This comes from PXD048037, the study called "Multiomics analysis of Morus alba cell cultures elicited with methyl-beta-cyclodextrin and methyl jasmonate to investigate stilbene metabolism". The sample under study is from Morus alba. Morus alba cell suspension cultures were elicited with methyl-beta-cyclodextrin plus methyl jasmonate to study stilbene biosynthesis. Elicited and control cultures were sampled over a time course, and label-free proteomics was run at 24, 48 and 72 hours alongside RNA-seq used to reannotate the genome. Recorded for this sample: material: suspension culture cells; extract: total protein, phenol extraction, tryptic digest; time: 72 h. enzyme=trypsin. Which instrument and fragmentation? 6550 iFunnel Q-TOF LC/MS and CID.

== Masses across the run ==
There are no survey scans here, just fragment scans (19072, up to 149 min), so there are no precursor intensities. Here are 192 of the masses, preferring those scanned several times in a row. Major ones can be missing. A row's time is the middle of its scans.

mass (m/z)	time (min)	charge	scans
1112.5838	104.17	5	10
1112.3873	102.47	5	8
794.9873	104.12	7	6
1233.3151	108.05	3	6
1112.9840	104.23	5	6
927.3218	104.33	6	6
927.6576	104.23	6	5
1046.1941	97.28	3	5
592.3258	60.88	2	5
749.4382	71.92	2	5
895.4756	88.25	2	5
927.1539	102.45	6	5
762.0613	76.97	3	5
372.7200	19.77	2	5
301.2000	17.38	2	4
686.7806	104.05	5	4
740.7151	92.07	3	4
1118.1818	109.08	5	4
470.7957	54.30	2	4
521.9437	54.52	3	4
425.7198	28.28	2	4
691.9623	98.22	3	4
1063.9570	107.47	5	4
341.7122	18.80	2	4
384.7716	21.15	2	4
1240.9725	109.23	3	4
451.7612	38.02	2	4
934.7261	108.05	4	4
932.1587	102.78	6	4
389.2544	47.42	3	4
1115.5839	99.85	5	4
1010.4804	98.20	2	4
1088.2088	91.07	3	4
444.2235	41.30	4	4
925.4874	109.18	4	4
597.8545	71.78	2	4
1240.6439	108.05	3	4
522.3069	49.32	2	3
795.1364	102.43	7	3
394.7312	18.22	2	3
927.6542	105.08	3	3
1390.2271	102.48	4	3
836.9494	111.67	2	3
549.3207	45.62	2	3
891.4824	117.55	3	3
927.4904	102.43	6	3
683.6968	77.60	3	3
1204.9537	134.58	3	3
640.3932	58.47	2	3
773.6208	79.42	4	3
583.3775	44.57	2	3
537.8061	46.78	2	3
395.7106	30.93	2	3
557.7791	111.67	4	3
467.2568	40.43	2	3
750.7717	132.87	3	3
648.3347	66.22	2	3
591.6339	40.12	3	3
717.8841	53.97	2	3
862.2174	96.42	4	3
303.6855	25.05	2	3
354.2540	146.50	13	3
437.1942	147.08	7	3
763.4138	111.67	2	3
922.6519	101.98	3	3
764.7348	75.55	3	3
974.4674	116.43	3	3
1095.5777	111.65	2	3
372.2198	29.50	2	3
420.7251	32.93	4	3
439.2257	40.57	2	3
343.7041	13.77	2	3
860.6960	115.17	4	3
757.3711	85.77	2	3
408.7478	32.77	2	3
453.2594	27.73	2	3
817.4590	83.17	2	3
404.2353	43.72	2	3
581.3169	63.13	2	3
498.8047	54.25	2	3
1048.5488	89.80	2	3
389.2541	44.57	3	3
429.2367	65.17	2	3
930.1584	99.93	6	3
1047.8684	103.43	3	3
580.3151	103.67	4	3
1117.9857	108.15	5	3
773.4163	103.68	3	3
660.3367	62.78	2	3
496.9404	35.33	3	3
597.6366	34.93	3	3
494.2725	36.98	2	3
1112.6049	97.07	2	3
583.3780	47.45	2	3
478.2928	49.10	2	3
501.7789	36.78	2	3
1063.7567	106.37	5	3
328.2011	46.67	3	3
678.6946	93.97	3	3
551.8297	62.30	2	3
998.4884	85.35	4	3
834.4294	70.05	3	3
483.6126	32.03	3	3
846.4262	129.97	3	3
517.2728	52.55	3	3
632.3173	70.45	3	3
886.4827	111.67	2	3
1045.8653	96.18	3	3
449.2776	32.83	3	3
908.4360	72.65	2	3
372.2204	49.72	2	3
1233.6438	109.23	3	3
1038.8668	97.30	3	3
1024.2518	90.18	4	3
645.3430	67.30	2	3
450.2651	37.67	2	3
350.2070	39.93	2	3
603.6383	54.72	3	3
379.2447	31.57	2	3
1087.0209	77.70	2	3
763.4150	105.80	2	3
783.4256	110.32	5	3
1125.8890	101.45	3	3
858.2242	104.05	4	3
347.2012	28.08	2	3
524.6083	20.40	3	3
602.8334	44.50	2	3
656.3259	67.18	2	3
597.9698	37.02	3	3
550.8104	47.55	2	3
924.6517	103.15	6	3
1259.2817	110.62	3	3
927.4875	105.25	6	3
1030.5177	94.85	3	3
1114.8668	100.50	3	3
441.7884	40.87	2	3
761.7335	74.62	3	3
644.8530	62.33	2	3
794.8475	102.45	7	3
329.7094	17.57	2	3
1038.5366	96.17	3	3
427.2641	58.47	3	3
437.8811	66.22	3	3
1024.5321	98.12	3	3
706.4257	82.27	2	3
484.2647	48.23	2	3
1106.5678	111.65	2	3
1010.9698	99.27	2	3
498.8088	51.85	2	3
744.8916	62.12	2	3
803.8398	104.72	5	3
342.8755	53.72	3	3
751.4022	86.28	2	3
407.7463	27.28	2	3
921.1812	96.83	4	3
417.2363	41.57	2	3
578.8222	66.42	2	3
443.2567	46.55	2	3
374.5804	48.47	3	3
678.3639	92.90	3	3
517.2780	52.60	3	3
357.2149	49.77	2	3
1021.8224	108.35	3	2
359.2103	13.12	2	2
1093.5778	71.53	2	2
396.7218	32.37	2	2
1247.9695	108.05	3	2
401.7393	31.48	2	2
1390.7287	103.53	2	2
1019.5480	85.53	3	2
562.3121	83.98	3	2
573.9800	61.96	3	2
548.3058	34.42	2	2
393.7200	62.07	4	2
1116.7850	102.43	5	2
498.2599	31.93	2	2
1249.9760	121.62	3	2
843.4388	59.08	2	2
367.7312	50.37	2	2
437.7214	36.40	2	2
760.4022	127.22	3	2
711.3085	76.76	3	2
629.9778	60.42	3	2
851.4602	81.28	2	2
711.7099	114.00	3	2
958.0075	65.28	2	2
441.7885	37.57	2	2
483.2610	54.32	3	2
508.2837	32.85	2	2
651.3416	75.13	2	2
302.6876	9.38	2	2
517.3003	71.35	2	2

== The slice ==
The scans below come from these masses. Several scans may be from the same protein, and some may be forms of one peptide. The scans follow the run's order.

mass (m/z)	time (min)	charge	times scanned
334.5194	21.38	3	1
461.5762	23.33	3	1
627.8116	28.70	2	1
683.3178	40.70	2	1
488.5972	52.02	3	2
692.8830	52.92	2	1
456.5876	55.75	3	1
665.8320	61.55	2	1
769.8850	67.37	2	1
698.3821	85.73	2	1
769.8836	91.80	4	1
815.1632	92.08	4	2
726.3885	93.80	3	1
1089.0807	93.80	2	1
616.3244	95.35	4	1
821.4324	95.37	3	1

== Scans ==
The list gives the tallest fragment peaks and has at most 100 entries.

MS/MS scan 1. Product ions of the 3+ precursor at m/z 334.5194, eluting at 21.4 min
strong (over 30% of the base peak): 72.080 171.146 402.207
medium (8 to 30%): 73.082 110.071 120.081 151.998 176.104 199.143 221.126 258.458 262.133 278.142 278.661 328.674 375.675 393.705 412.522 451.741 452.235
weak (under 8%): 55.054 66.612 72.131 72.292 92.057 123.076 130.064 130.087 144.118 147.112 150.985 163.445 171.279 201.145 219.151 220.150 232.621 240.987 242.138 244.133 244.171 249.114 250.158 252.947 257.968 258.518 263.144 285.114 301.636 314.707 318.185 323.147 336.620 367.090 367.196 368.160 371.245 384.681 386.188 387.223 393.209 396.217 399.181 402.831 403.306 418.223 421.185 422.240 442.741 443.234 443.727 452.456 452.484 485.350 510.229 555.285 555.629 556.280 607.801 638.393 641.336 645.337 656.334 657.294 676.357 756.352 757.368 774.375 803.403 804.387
Candidate peptides:
* VVFTHGVDK (prob. 0.99)
Annotation: {"72.080": "imm. V", "73.082": "imm. V 13C", "110.071": "imm. H", "120.081": "imm. F", "130.087": "y1-NH3+", "147.112": "y1+", "171.146": "a2+", "199.143": "b2+", "244.133": "y2-H2O+", "278.142": "y5++", "328.674": "y6++", "402.207": "y7++", "418.223": "y4+", "442.741": "y8-H2O++", "451.741": "y8++", "555.285": "y5+", "641.336": "b6+", "656.334": "y6+", "803.403": "y7+"}

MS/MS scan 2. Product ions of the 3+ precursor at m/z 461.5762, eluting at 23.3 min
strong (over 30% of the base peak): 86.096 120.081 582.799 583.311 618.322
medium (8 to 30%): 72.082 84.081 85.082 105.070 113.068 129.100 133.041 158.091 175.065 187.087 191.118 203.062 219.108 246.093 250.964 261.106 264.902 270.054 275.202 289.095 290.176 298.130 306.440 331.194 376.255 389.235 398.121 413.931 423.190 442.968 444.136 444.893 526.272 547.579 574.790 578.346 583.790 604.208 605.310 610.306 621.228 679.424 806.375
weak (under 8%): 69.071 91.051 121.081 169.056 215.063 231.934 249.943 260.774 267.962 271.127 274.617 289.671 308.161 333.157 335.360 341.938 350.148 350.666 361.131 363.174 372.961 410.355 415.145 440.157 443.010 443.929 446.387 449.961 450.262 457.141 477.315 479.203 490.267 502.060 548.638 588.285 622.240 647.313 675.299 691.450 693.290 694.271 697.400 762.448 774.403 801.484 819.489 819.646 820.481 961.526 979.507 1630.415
Candidate peptides:
* FANAC[Carbamidomethyl]GAITTTKK (prob. 0.99)
Annotation: {"84.081": "imm. K-NH3", "86.096": "imm. L/I", "120.081": "imm. F", "129.100": "y1-H2O+", "133.041": "imm. C(cam)", "191.118": "a2+", "289.095": "internal AC[Carbamidomethyl]G", "331.194": "internal TTK", "333.157": "b3+", "376.255": "y3+", "490.267": "y9++", "578.346": "y5+", "582.799": "y11++", "604.208": "b6-NH3+", "618.322": "y12++", "801.484": "y8-H2O+", "819.489": "y8+", "961.526": "y9-H2O+", "979.507": "y9+"}

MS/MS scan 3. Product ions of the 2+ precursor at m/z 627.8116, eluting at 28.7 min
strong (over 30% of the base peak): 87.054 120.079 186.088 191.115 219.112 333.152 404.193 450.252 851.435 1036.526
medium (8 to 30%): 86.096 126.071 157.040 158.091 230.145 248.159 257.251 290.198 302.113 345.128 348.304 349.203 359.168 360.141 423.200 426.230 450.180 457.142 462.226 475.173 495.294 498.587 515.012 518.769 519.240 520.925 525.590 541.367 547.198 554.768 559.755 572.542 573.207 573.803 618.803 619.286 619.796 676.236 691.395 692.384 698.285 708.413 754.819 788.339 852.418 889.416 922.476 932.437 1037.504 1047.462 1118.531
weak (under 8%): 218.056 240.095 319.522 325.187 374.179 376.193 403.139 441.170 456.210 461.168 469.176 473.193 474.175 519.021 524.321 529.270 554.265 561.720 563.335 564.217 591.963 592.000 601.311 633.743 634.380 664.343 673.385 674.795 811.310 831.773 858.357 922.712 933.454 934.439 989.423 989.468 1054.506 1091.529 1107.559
Against scan 2, this peptide measures about 128.10 Da lighter. Shared peaks include that scan's b3+. Moved by the same mass: scan 2's y3+ to 248.159 (y2+ here), y5+ to 450.252 (y4+ here), y8+ to 691.395 (y7+ here).
Candidate peptides:
* FANAC[Carbamidomethyl]GAITTTK (prob. 0.99)
Annotation: {"86.096": "imm. L/I", "87.054": "imm. N", "120.079": "imm. F", "158.091": "internal AN-CO", "186.088": "internal AN", "191.115": "a2+", "218.056": "internal C[Carbamidomethyl]G", "219.112": "b2+", "248.159": "y2+", "333.152": "b3+", "349.203": "y3+", "376.193": "a4+", "403.139": "internal NAC[Carbamidomethyl]G", "404.193": "b4+", "450.252": "y4+", "547.198": "b5-NH3+", "563.335": "y5+", "564.217": "b5+", "618.803": "precursor-H2O++", "619.286": "precursor-NH3++", "634.380": "y6+", "673.385": "y7-H2O+", "691.395": "y7+", "788.339": "b8-NH3+", "851.435": "y8+", "922.476": "y9+", "989.468": "b10-H2O+", "1036.526": "y10+", "1107.559": "y11+"}

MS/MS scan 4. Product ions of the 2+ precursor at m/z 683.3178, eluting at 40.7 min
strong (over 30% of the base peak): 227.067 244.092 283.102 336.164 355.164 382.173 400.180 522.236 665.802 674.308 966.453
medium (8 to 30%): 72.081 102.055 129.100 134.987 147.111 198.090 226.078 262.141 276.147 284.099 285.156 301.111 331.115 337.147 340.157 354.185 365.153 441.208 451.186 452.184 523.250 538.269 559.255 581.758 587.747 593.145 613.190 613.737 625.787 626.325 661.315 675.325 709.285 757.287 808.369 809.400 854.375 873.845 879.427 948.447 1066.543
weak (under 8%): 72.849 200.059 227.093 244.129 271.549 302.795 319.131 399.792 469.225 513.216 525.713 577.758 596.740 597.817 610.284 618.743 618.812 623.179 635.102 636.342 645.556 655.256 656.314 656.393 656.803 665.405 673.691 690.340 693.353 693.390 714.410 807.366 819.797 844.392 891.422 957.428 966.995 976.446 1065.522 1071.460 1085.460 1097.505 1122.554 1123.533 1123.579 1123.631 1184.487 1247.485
Candidate peptides:
* ENGVSADGINFDK (prob. 0.99)
Annotation: {"72.081": "imm. V", "102.055": "a1+", "147.111": "y1+", "226.078": "b2-H2O+", "227.067": "b2-NH3+", "244.092": "b2+", "244.129": "y2-H2O+", "262.141": "y2+", "283.102": "b3-H2O+", "285.156": "internal GIN", "301.111": "b3+", "382.173": "b4-H2O+", "400.180": "b4+", "523.250": "y4+", "610.284": "y12-NH3++", "636.342": "y5+", "655.256": "b7-H2O+", "674.308": "precursor-H2O++", "693.353": "y6+", "808.369": "y7+", "879.427": "y8+", "948.447": "y9-H2O+", "957.428": "b10+", "966.453": "y9+", "1065.522": "y10+", "1122.554": "y11+"}

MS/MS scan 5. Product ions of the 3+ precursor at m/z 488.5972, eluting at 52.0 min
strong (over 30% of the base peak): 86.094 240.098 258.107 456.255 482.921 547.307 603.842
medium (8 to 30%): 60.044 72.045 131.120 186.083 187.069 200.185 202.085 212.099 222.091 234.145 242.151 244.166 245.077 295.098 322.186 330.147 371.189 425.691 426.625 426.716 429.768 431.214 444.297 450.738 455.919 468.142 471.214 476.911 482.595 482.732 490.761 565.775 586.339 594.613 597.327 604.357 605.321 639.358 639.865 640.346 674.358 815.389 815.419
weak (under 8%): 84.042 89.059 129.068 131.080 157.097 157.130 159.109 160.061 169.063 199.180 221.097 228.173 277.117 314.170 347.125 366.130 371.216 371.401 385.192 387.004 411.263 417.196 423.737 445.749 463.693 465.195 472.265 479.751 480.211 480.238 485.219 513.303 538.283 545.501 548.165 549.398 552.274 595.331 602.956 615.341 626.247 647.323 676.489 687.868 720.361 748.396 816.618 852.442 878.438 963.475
Candidate peptides:
* AN[Deamidated]ALIQHEWRPK (prob. 0.98)
Annotation: {"86.094": "imm. L/I", "169.063": "b2-H2O+", "187.069": "b2+", "240.098": "b3-H2O+", "242.151": "internal IQ", "244.166": "y2+", "258.107": "b3+", "371.189": "b4+", "431.214": "b8-NH3++", "482.595": "precursor-H2O+++", "482.921": "precursor-NH3+++", "490.761": "y7++", "538.283": "y8-H2O++", "547.307": "y8++", "586.339": "y4+", "595.331": "y9-NH3++", "603.842": "y9++", "639.358": "y10++", "639.865": "y10++ 13C", "687.868": "y11-H2O++", "852.442": "y6+", "878.438": "b8+", "963.475": "y7-NH3+"}

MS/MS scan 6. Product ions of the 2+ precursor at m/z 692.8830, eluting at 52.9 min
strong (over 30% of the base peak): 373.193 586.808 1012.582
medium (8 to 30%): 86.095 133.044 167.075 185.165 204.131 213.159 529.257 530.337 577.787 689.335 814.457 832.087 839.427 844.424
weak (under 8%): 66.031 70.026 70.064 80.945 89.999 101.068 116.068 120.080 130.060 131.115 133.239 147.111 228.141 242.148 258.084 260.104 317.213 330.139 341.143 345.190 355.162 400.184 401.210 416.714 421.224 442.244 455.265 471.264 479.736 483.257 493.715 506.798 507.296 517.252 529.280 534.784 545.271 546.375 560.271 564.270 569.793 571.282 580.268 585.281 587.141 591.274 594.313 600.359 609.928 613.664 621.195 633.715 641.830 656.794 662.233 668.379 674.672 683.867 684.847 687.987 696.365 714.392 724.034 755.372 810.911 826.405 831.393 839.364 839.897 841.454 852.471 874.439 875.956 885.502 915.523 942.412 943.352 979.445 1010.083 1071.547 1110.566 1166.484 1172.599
Candidate peptides:
* LVC[Carbamidomethyl]PTGNIGGVIGK (prob. 0.99)
Annotation: {"70.064": "imm. P", "86.095": "imm. L/I", "133.044": "imm. C(cam)", "147.111": "y1+", "185.165": "a2+", "204.131": "y2+", "213.159": "b2+", "260.104": "internal VC[Carbamidomethyl]", "317.213": "y3+", "345.190": "a3+", "373.193": "b3+", "483.257": "internal PTGNI", "506.798": "y11++", "530.337": "y6+", "571.282": "b5+", "586.808": "y12++", "683.867": "precursor-H2O++", "915.523": "y10+", "1012.582": "y11+", "1172.599": "y12+"}

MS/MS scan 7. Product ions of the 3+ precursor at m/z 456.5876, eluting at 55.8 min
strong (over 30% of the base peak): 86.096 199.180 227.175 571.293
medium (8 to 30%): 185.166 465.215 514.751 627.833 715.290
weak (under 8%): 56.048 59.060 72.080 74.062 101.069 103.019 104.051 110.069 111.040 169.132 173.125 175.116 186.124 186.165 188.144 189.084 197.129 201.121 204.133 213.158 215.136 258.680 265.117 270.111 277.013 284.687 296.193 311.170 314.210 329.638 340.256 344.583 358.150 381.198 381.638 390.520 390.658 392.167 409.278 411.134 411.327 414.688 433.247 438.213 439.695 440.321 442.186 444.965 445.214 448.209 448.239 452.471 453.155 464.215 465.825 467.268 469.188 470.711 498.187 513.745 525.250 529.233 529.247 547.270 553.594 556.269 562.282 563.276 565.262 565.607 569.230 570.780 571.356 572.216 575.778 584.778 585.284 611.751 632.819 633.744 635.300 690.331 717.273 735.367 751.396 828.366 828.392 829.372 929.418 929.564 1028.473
Candidate peptides:
* LLLVTLGEHGC[Carbamidomethyl]R (prob. 0.99)
Annotation: {"72.080": "imm. V", "86.096": "imm. L/I", "110.069": "imm. H", "175.116": "y1+", "185.166": "internal LV-CO", "197.129": "internal TL-H2O", "199.180": "a2+", "201.121": "internal VT", "213.158": "internal LV", "215.136": "internal TL", "227.175": "b2+", "265.117": "y4++", "329.638": "y5++", "340.256": "b3+", "358.150": "y6++", "381.198": "y10+++", "392.167": "y3+", "414.688": "y7++", "465.215": "y8++", "514.751": "y9++", "529.233": "y4+", "562.282": "y10-H2O++", "571.293": "y10++", "627.833": "y11++", "715.290": "y6+", "828.366": "y7+", "929.418": "y8+", "1028.473": "y9+"}

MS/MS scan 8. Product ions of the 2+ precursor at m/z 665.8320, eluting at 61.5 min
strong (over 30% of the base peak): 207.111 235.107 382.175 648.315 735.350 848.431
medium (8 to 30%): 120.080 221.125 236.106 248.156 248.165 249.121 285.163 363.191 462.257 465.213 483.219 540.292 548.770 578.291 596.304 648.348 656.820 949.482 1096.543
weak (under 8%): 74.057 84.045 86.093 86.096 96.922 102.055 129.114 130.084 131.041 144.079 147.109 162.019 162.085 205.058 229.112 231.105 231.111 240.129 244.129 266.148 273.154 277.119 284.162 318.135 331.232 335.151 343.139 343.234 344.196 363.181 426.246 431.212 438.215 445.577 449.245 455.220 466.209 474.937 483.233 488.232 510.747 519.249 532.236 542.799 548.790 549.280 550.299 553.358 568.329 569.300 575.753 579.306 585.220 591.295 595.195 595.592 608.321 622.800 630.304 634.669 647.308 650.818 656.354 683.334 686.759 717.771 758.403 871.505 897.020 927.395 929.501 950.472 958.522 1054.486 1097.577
Candidate peptides:
* SFFTLSGEVDTK (prob. 0.99)
Annotation: {"84.045": "imm. E-H2O", "86.096": "imm. L/I", "102.055": "imm. E", "120.080": "imm. F", "130.084": "y1-NH3+", "207.111": "a2+", "231.111": "internal FT-H2O", "235.107": "b2+", "248.165": "y2+", "249.121": "internal FT", "363.191": "y3+", "382.175": "b3+", "462.257": "y4+", "465.213": "b4-H2O+", "483.219": "b4+", "578.291": "b5-H2O+", "591.295": "y5+", "596.304": "b5+", "630.304": "y6-H2O+", "648.315": "y6+", "656.820": "precursor-H2O++", "683.334": "b6+", "735.350": "y7+", "848.431": "y8+", "949.482": "y9+", "950.472": "b9-H2O+", "1096.543": "y10+"}

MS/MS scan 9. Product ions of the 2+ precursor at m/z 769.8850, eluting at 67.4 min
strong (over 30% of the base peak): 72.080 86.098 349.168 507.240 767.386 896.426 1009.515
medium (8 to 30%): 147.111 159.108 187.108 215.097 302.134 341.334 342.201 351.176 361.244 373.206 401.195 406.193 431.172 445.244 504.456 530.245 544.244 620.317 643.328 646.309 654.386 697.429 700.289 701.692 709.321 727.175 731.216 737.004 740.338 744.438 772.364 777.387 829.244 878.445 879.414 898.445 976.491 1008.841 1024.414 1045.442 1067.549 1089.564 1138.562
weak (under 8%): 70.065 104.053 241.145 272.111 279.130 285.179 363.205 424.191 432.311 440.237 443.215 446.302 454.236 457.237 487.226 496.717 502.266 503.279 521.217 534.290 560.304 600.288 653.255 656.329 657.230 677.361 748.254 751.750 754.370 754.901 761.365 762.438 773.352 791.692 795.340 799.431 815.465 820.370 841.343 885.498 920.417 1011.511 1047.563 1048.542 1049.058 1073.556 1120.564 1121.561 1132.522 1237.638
Candidate peptides:
* VSDVELEFLTGSDK (prob. 0.99)
Annotation: {"72.080": "imm. V", "86.098": "imm. L/I", "147.111": "y1+", "187.108": "b2+", "302.134": "b3+", "342.201": "internal VEL", "349.168": "y3+", "373.206": "a4+", "401.195": "b4+", "406.193": "y4+", "507.240": "y5+", "530.245": "b5+", "620.317": "y6+", "643.328": "b6+", "754.370": "b7-H2O+", "761.365": "precursor-NH3++", "767.386": "y7+", "772.364": "b7+", "879.414": "y8-NH3+", "896.426": "y8+", "1009.515": "y9+", "1120.564": "y10-H2O+", "1121.561": "y10-H2O+ 13C", "1138.562": "y10+", "1237.638": "y11+"}

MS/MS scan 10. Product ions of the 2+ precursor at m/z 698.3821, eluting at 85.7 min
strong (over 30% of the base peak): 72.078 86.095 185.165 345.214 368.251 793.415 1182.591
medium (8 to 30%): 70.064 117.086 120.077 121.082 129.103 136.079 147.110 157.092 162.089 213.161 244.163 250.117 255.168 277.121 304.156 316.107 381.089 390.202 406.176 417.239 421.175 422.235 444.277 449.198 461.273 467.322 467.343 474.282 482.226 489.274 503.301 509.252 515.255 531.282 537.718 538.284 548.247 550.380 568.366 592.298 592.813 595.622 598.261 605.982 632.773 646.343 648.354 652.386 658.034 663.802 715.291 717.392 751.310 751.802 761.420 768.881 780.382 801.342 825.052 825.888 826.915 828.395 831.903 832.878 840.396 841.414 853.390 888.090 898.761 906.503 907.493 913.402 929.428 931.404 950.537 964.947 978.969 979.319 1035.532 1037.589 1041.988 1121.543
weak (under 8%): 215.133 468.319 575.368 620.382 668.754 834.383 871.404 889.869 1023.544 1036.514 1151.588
Candidate peptides: unassigned

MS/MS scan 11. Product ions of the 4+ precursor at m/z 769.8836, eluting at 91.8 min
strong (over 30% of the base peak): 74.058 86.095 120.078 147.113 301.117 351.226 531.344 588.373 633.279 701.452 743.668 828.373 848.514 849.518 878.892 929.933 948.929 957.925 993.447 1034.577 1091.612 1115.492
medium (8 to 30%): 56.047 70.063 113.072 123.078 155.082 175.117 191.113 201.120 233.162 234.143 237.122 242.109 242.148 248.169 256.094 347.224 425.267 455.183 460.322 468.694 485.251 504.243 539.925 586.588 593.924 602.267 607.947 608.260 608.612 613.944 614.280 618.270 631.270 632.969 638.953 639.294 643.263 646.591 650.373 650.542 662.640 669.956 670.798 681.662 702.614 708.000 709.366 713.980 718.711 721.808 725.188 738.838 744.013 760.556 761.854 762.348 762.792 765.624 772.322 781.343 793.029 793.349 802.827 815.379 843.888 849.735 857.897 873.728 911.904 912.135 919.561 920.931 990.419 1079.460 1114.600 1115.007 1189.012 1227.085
Candidate peptides:
* DFHGSVEAFHVNTVDTTGAGDAFIGALLSK (prob. 0.99)
Annotation: {"86.095": "imm. L/I", "120.078": "imm. F", "147.113": "y1+", "234.143": "y2+", "242.148": "internal IGA", "347.224": "y3+", "351.226": "y7++", "460.322": "y4+", "531.344": "y5+", "588.373": "y6+", "638.953": "b18+++", "662.640": "b19+++", "670.798": "b12++", "701.452": "y7+", "743.668": "b22+++", "761.854": "b14-H2O++", "762.348": "b14-NH3++", "765.624": "precursor-NH3++++", "772.322": "b7+", "828.373": "b15++", "848.514": "y8+", "849.518": "y8+ 13C", "878.892": "b16++", "919.561": "y9+", "948.929": "b18-H2O++", "957.925": "b18++", "990.419": "b9+", "993.447": "b19++", "1034.577": "y10+", "1079.460": "b21++", "1091.612": "y11+", "1115.007": "b22++"}

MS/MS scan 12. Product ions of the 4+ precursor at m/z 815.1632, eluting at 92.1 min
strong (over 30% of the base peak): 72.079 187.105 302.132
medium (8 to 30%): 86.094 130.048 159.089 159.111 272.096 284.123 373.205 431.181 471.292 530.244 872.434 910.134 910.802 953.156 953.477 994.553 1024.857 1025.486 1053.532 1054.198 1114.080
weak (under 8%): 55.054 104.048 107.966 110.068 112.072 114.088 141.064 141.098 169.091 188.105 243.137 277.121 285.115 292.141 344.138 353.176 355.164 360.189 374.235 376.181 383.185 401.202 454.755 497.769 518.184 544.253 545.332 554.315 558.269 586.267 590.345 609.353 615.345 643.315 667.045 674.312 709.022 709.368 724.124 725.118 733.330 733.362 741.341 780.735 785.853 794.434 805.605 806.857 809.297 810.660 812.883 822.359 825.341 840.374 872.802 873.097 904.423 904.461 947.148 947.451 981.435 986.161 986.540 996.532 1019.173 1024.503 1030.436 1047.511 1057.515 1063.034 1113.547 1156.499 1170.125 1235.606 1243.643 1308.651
Against scan 9, this peptide measures about 1718.87 Da heavier. Recurring here: that scan's b2+, b3+, b4+ and b5+.
Candidate peptides:
* VSDVELEFLTGSDKIDDESALSLWHPNLK (prob. 0.99)
Annotation: {"72.079": "imm. V", "86.094": "imm. L/I", "159.111": "a2+", "187.105": "b2+", "284.123": "b3-H2O+", "302.132": "b3+", "373.205": "a4+", "374.235": "y3+", "383.185": "b4-H2O+", "401.202": "b4+", "471.292": "y4+", "497.769": "y8++", "530.244": "b5+", "554.315": "y9++", "709.022": "y19+++", "794.434": "y6+", "810.660": "precursor-H2O++++", "872.434": "y23+++", "910.134": "y24+++", "953.156": "y25+++", "986.161": "y26+++", "994.553": "y8+", "1024.503": "y27+++", "1053.532": "y28+++", "1063.034": "y19++", "1113.547": "y20++", "1243.643": "y22++"}

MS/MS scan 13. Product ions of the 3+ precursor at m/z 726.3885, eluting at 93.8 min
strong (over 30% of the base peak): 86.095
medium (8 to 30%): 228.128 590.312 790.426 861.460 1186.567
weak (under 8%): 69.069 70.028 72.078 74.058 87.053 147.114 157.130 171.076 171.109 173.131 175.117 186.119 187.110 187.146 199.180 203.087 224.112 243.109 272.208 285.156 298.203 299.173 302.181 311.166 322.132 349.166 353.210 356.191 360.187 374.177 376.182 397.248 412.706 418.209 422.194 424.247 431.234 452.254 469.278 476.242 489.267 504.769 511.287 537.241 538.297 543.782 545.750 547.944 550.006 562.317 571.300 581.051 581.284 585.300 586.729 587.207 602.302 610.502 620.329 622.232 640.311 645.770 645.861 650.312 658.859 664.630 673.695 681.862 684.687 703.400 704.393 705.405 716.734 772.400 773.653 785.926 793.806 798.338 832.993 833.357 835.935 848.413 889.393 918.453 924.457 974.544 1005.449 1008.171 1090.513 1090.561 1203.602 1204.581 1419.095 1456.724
Candidate peptides:
* LNAGLSFSNADLIASLTLNDK (prob. 0.99)
Annotation: {"86.095": "imm. L/I", "147.114": "y1+", "243.109": "internal NAG", "299.173": "b3+", "356.191": "b4+", "376.182": "y3+", "431.234": "y8++", "452.254": "b5-NH3+", "469.278": "b5+", "489.267": "y4+", "538.297": "b6-H2O+", "590.312": "y5+", "703.400": "y6+", "772.400": "b8-H2O+", "790.426": "y7+", "861.460": "y8+", "974.544": "y9+", "1090.513": "b11+", "1186.567": "b12-NH3+", "1203.602": "b12+", "1456.724": "b15-H2O+"}

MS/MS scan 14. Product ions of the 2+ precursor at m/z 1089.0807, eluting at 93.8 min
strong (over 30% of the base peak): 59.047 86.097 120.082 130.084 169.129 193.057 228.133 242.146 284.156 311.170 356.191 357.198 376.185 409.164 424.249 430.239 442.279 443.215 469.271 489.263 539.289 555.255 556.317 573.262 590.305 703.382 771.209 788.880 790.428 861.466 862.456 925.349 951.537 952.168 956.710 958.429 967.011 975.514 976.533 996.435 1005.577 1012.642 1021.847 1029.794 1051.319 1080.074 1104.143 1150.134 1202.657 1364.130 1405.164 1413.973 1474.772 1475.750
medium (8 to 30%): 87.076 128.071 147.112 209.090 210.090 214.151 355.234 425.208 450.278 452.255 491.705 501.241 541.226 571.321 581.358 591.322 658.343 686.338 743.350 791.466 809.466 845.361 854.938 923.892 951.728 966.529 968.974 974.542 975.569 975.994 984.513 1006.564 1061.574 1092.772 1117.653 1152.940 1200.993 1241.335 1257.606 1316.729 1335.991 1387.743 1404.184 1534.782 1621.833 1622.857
The same neutral mass as scan 13, at another charge and at about the same time. The peaks in common include that scan's b5+, y1+, y3+, y4+, y5+, y7+, y8+ and y9+.
Candidate peptides:
* LNAGLSFSNADLIASLTLNDK (prob. 0.99)
Annotation: {"86.097": "imm. L/I", "120.082": "imm. F", "130.084": "y1-NH3+", "147.112": "y1+", "228.133": "b2+", "356.191": "b4+", "376.185": "y3+", "452.255": "b5-NH3+", "469.271": "b5+", "489.263": "y4+", "539.289": "b6-NH3+", "556.317": "b6+", "590.305": "y5+", "686.338": "b7-NH3+", "703.382": "b7+", "790.428": "y7+", "854.938": "y16++", "861.466": "y8+", "967.011": "y19-NH3++", "974.542": "y9+", "975.514": "y19++", "1080.074": "precursor-H2O++", "1202.657": "y11+", "1387.743": "b14+", "1474.772": "b15+", "1621.833": "y15+"}

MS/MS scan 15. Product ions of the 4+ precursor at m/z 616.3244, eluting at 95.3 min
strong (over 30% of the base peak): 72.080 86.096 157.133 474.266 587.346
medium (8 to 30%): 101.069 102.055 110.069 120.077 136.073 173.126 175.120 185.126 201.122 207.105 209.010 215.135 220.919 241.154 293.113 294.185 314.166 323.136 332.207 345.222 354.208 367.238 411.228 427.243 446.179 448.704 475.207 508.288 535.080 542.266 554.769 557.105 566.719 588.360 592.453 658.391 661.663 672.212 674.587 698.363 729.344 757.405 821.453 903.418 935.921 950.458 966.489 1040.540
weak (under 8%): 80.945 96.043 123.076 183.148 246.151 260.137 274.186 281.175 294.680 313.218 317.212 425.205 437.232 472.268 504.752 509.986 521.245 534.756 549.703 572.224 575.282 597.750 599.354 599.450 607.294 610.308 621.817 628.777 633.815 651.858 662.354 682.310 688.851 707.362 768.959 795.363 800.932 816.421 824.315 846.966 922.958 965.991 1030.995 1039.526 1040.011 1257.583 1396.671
Candidate peptides:
* AITVFSPDGHLFQVEYALEAVR (prob. 0.99)
Annotation: {"72.080": "imm. V", "86.096": "imm. L/I", "102.055": "imm. E", "110.069": "imm. H", "136.073": "imm. Y", "157.133": "a2+", "173.126": "internal TV-CO", "175.120": "y1+", "185.126": "b2+", "201.122": "internal TV", "274.186": "y2+", "293.113": "internal EY", "294.185": "y5++", "345.222": "y3+", "367.238": "b4-H2O+", "411.228": "y7++", "474.266": "y4+", "587.346": "y5+", "658.391": "y6+", "698.363": "b13-H2O++", "707.362": "b13++", "816.421": "y14++", "821.453": "y7+", "965.991": "y17++", "966.489": "y17++ 13C", "1030.995": "y18-NH3++", "1039.526": "y18++", "1396.671": "b13-NH3+"}

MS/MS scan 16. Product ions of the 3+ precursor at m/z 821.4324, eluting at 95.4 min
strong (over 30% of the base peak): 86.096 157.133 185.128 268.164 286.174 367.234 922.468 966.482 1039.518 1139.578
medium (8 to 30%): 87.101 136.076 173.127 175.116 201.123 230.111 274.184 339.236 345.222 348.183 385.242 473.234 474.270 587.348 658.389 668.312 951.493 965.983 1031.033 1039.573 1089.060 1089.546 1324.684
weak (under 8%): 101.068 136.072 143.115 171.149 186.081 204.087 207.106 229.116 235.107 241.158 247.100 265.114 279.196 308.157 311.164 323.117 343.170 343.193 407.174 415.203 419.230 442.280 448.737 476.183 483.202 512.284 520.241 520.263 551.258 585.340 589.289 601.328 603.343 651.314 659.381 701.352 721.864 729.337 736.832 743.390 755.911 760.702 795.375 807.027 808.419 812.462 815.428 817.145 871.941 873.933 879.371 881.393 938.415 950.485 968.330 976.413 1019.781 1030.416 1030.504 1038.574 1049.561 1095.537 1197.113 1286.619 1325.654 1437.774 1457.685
Same neutral mass as scan 15, in a different charge state and at about the same time. Recurring here: scan 15's y1+, y2+, y3+, y4+, y5+, y6+, y17++ and y18++.
Candidate peptides:
* AITVFSPDGHLFQVEYALEAVR (prob. 0.99)
Annotation: {"86.096": "imm. L/I", "136.076": "imm. Y", "157.133": "a2+", "173.127": "internal TV-CO", "175.116": "y1+", "185.128": "b2+", "201.123": "internal TV", "229.116": "internal VE", "235.107": "internal FS", "268.164": "b3-H2O+", "274.184": "y2+", "286.174": "b3+", "345.222": "y3+", "367.234": "b4-H2O+", "385.242": "b4+", "474.270": "y4+", "520.241": "internal QVEY", "587.348": "y5+", "601.328": "b6-H2O+", "658.389": "y6+", "815.428": "precursor-H2O+++", "873.933": "y15++", "922.468": "y16++", "950.485": "y8+", "965.983": "y17++", "966.482": "y17++ 13C", "1030.504": "y18-H2O++", "1039.518": "y18++", "1049.561": "y9+", "1089.060": "y19++", "1139.578": "y20++", "1324.684": "y11+", "1437.774": "y12+"}

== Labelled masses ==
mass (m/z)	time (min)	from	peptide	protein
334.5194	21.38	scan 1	VVFTHGVDK	Patellin-3 (W9RNQ0)
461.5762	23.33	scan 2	FANAC[Carbamidomethyl]GAITTTKK	fructokinase (W9RP12)
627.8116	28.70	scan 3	FANAC[Carbamidomethyl]GAITTTK	fructokinase (W9RP12)
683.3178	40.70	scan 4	ENGVSADGINFDK	fructokinase (W9RP12)
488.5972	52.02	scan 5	AN[Deamidated]ALIQHEWRPK	Mitochondrial outer membrane protein porin of 34 kDa (W9QZM5)
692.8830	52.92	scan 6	LVC[Carbamidomethyl]PTGNIGGVIGK	KH domain-containing protein (W9QPS3)
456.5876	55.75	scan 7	LLLVTLGEHGC[Carbamidomethyl]R	fructokinase (W9RP12)
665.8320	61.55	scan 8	SFFTLSGEVDTK	Mitochondrial outer membrane protein porin of 34 kDa (W9QZM5)
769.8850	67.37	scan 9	VSDVELEFLTGSDK	fructokinase (W9RP12)
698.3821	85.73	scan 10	unassigned	-
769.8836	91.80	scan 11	DFHGSVEAFHVNTVDTTGAGDAFIGALLSK	fructokinase (W9RP12)
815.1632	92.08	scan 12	VSDVELEFLTGSDKIDDESALSLWHPNLK	fructokinase (W9RP12)
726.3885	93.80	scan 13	LNAGLSFSNADLIASLTLNDK	Mitochondrial outer membrane protein porin of 34 kDa (W9QZM5)
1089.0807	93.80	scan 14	LNAGLSFSNADLIASLTLNDK	Mitochondrial outer membrane protein porin of 34 kDa (W9QZM5)
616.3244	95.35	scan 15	AITVFSPDGHLFQVEYALEAVR	Proteasome subunit alpha type (W9SKJ6)
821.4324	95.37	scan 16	AITVFSPDGHLFQVEYALEAVR	Proteasome subunit alpha type (W9SKJ6)

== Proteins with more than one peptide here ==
- Scans 2, 3, 4, 7, 9, 11 and 12: 7 peptides of fructokinase (L484_003616, W9RP12, Morus notabilis). These scans cover residues 82-94, 204-244, 249-278 and 298-310 of its 330 residues.
- Scans 5, 8, 13 and 14: 3 peptides of Mitochondrial outer membrane protein porin of 34 kDa (L484_001516, W9QZM5, Morus notabilis). These scans cover residues 158-178 and 237-260 of its 276 residues.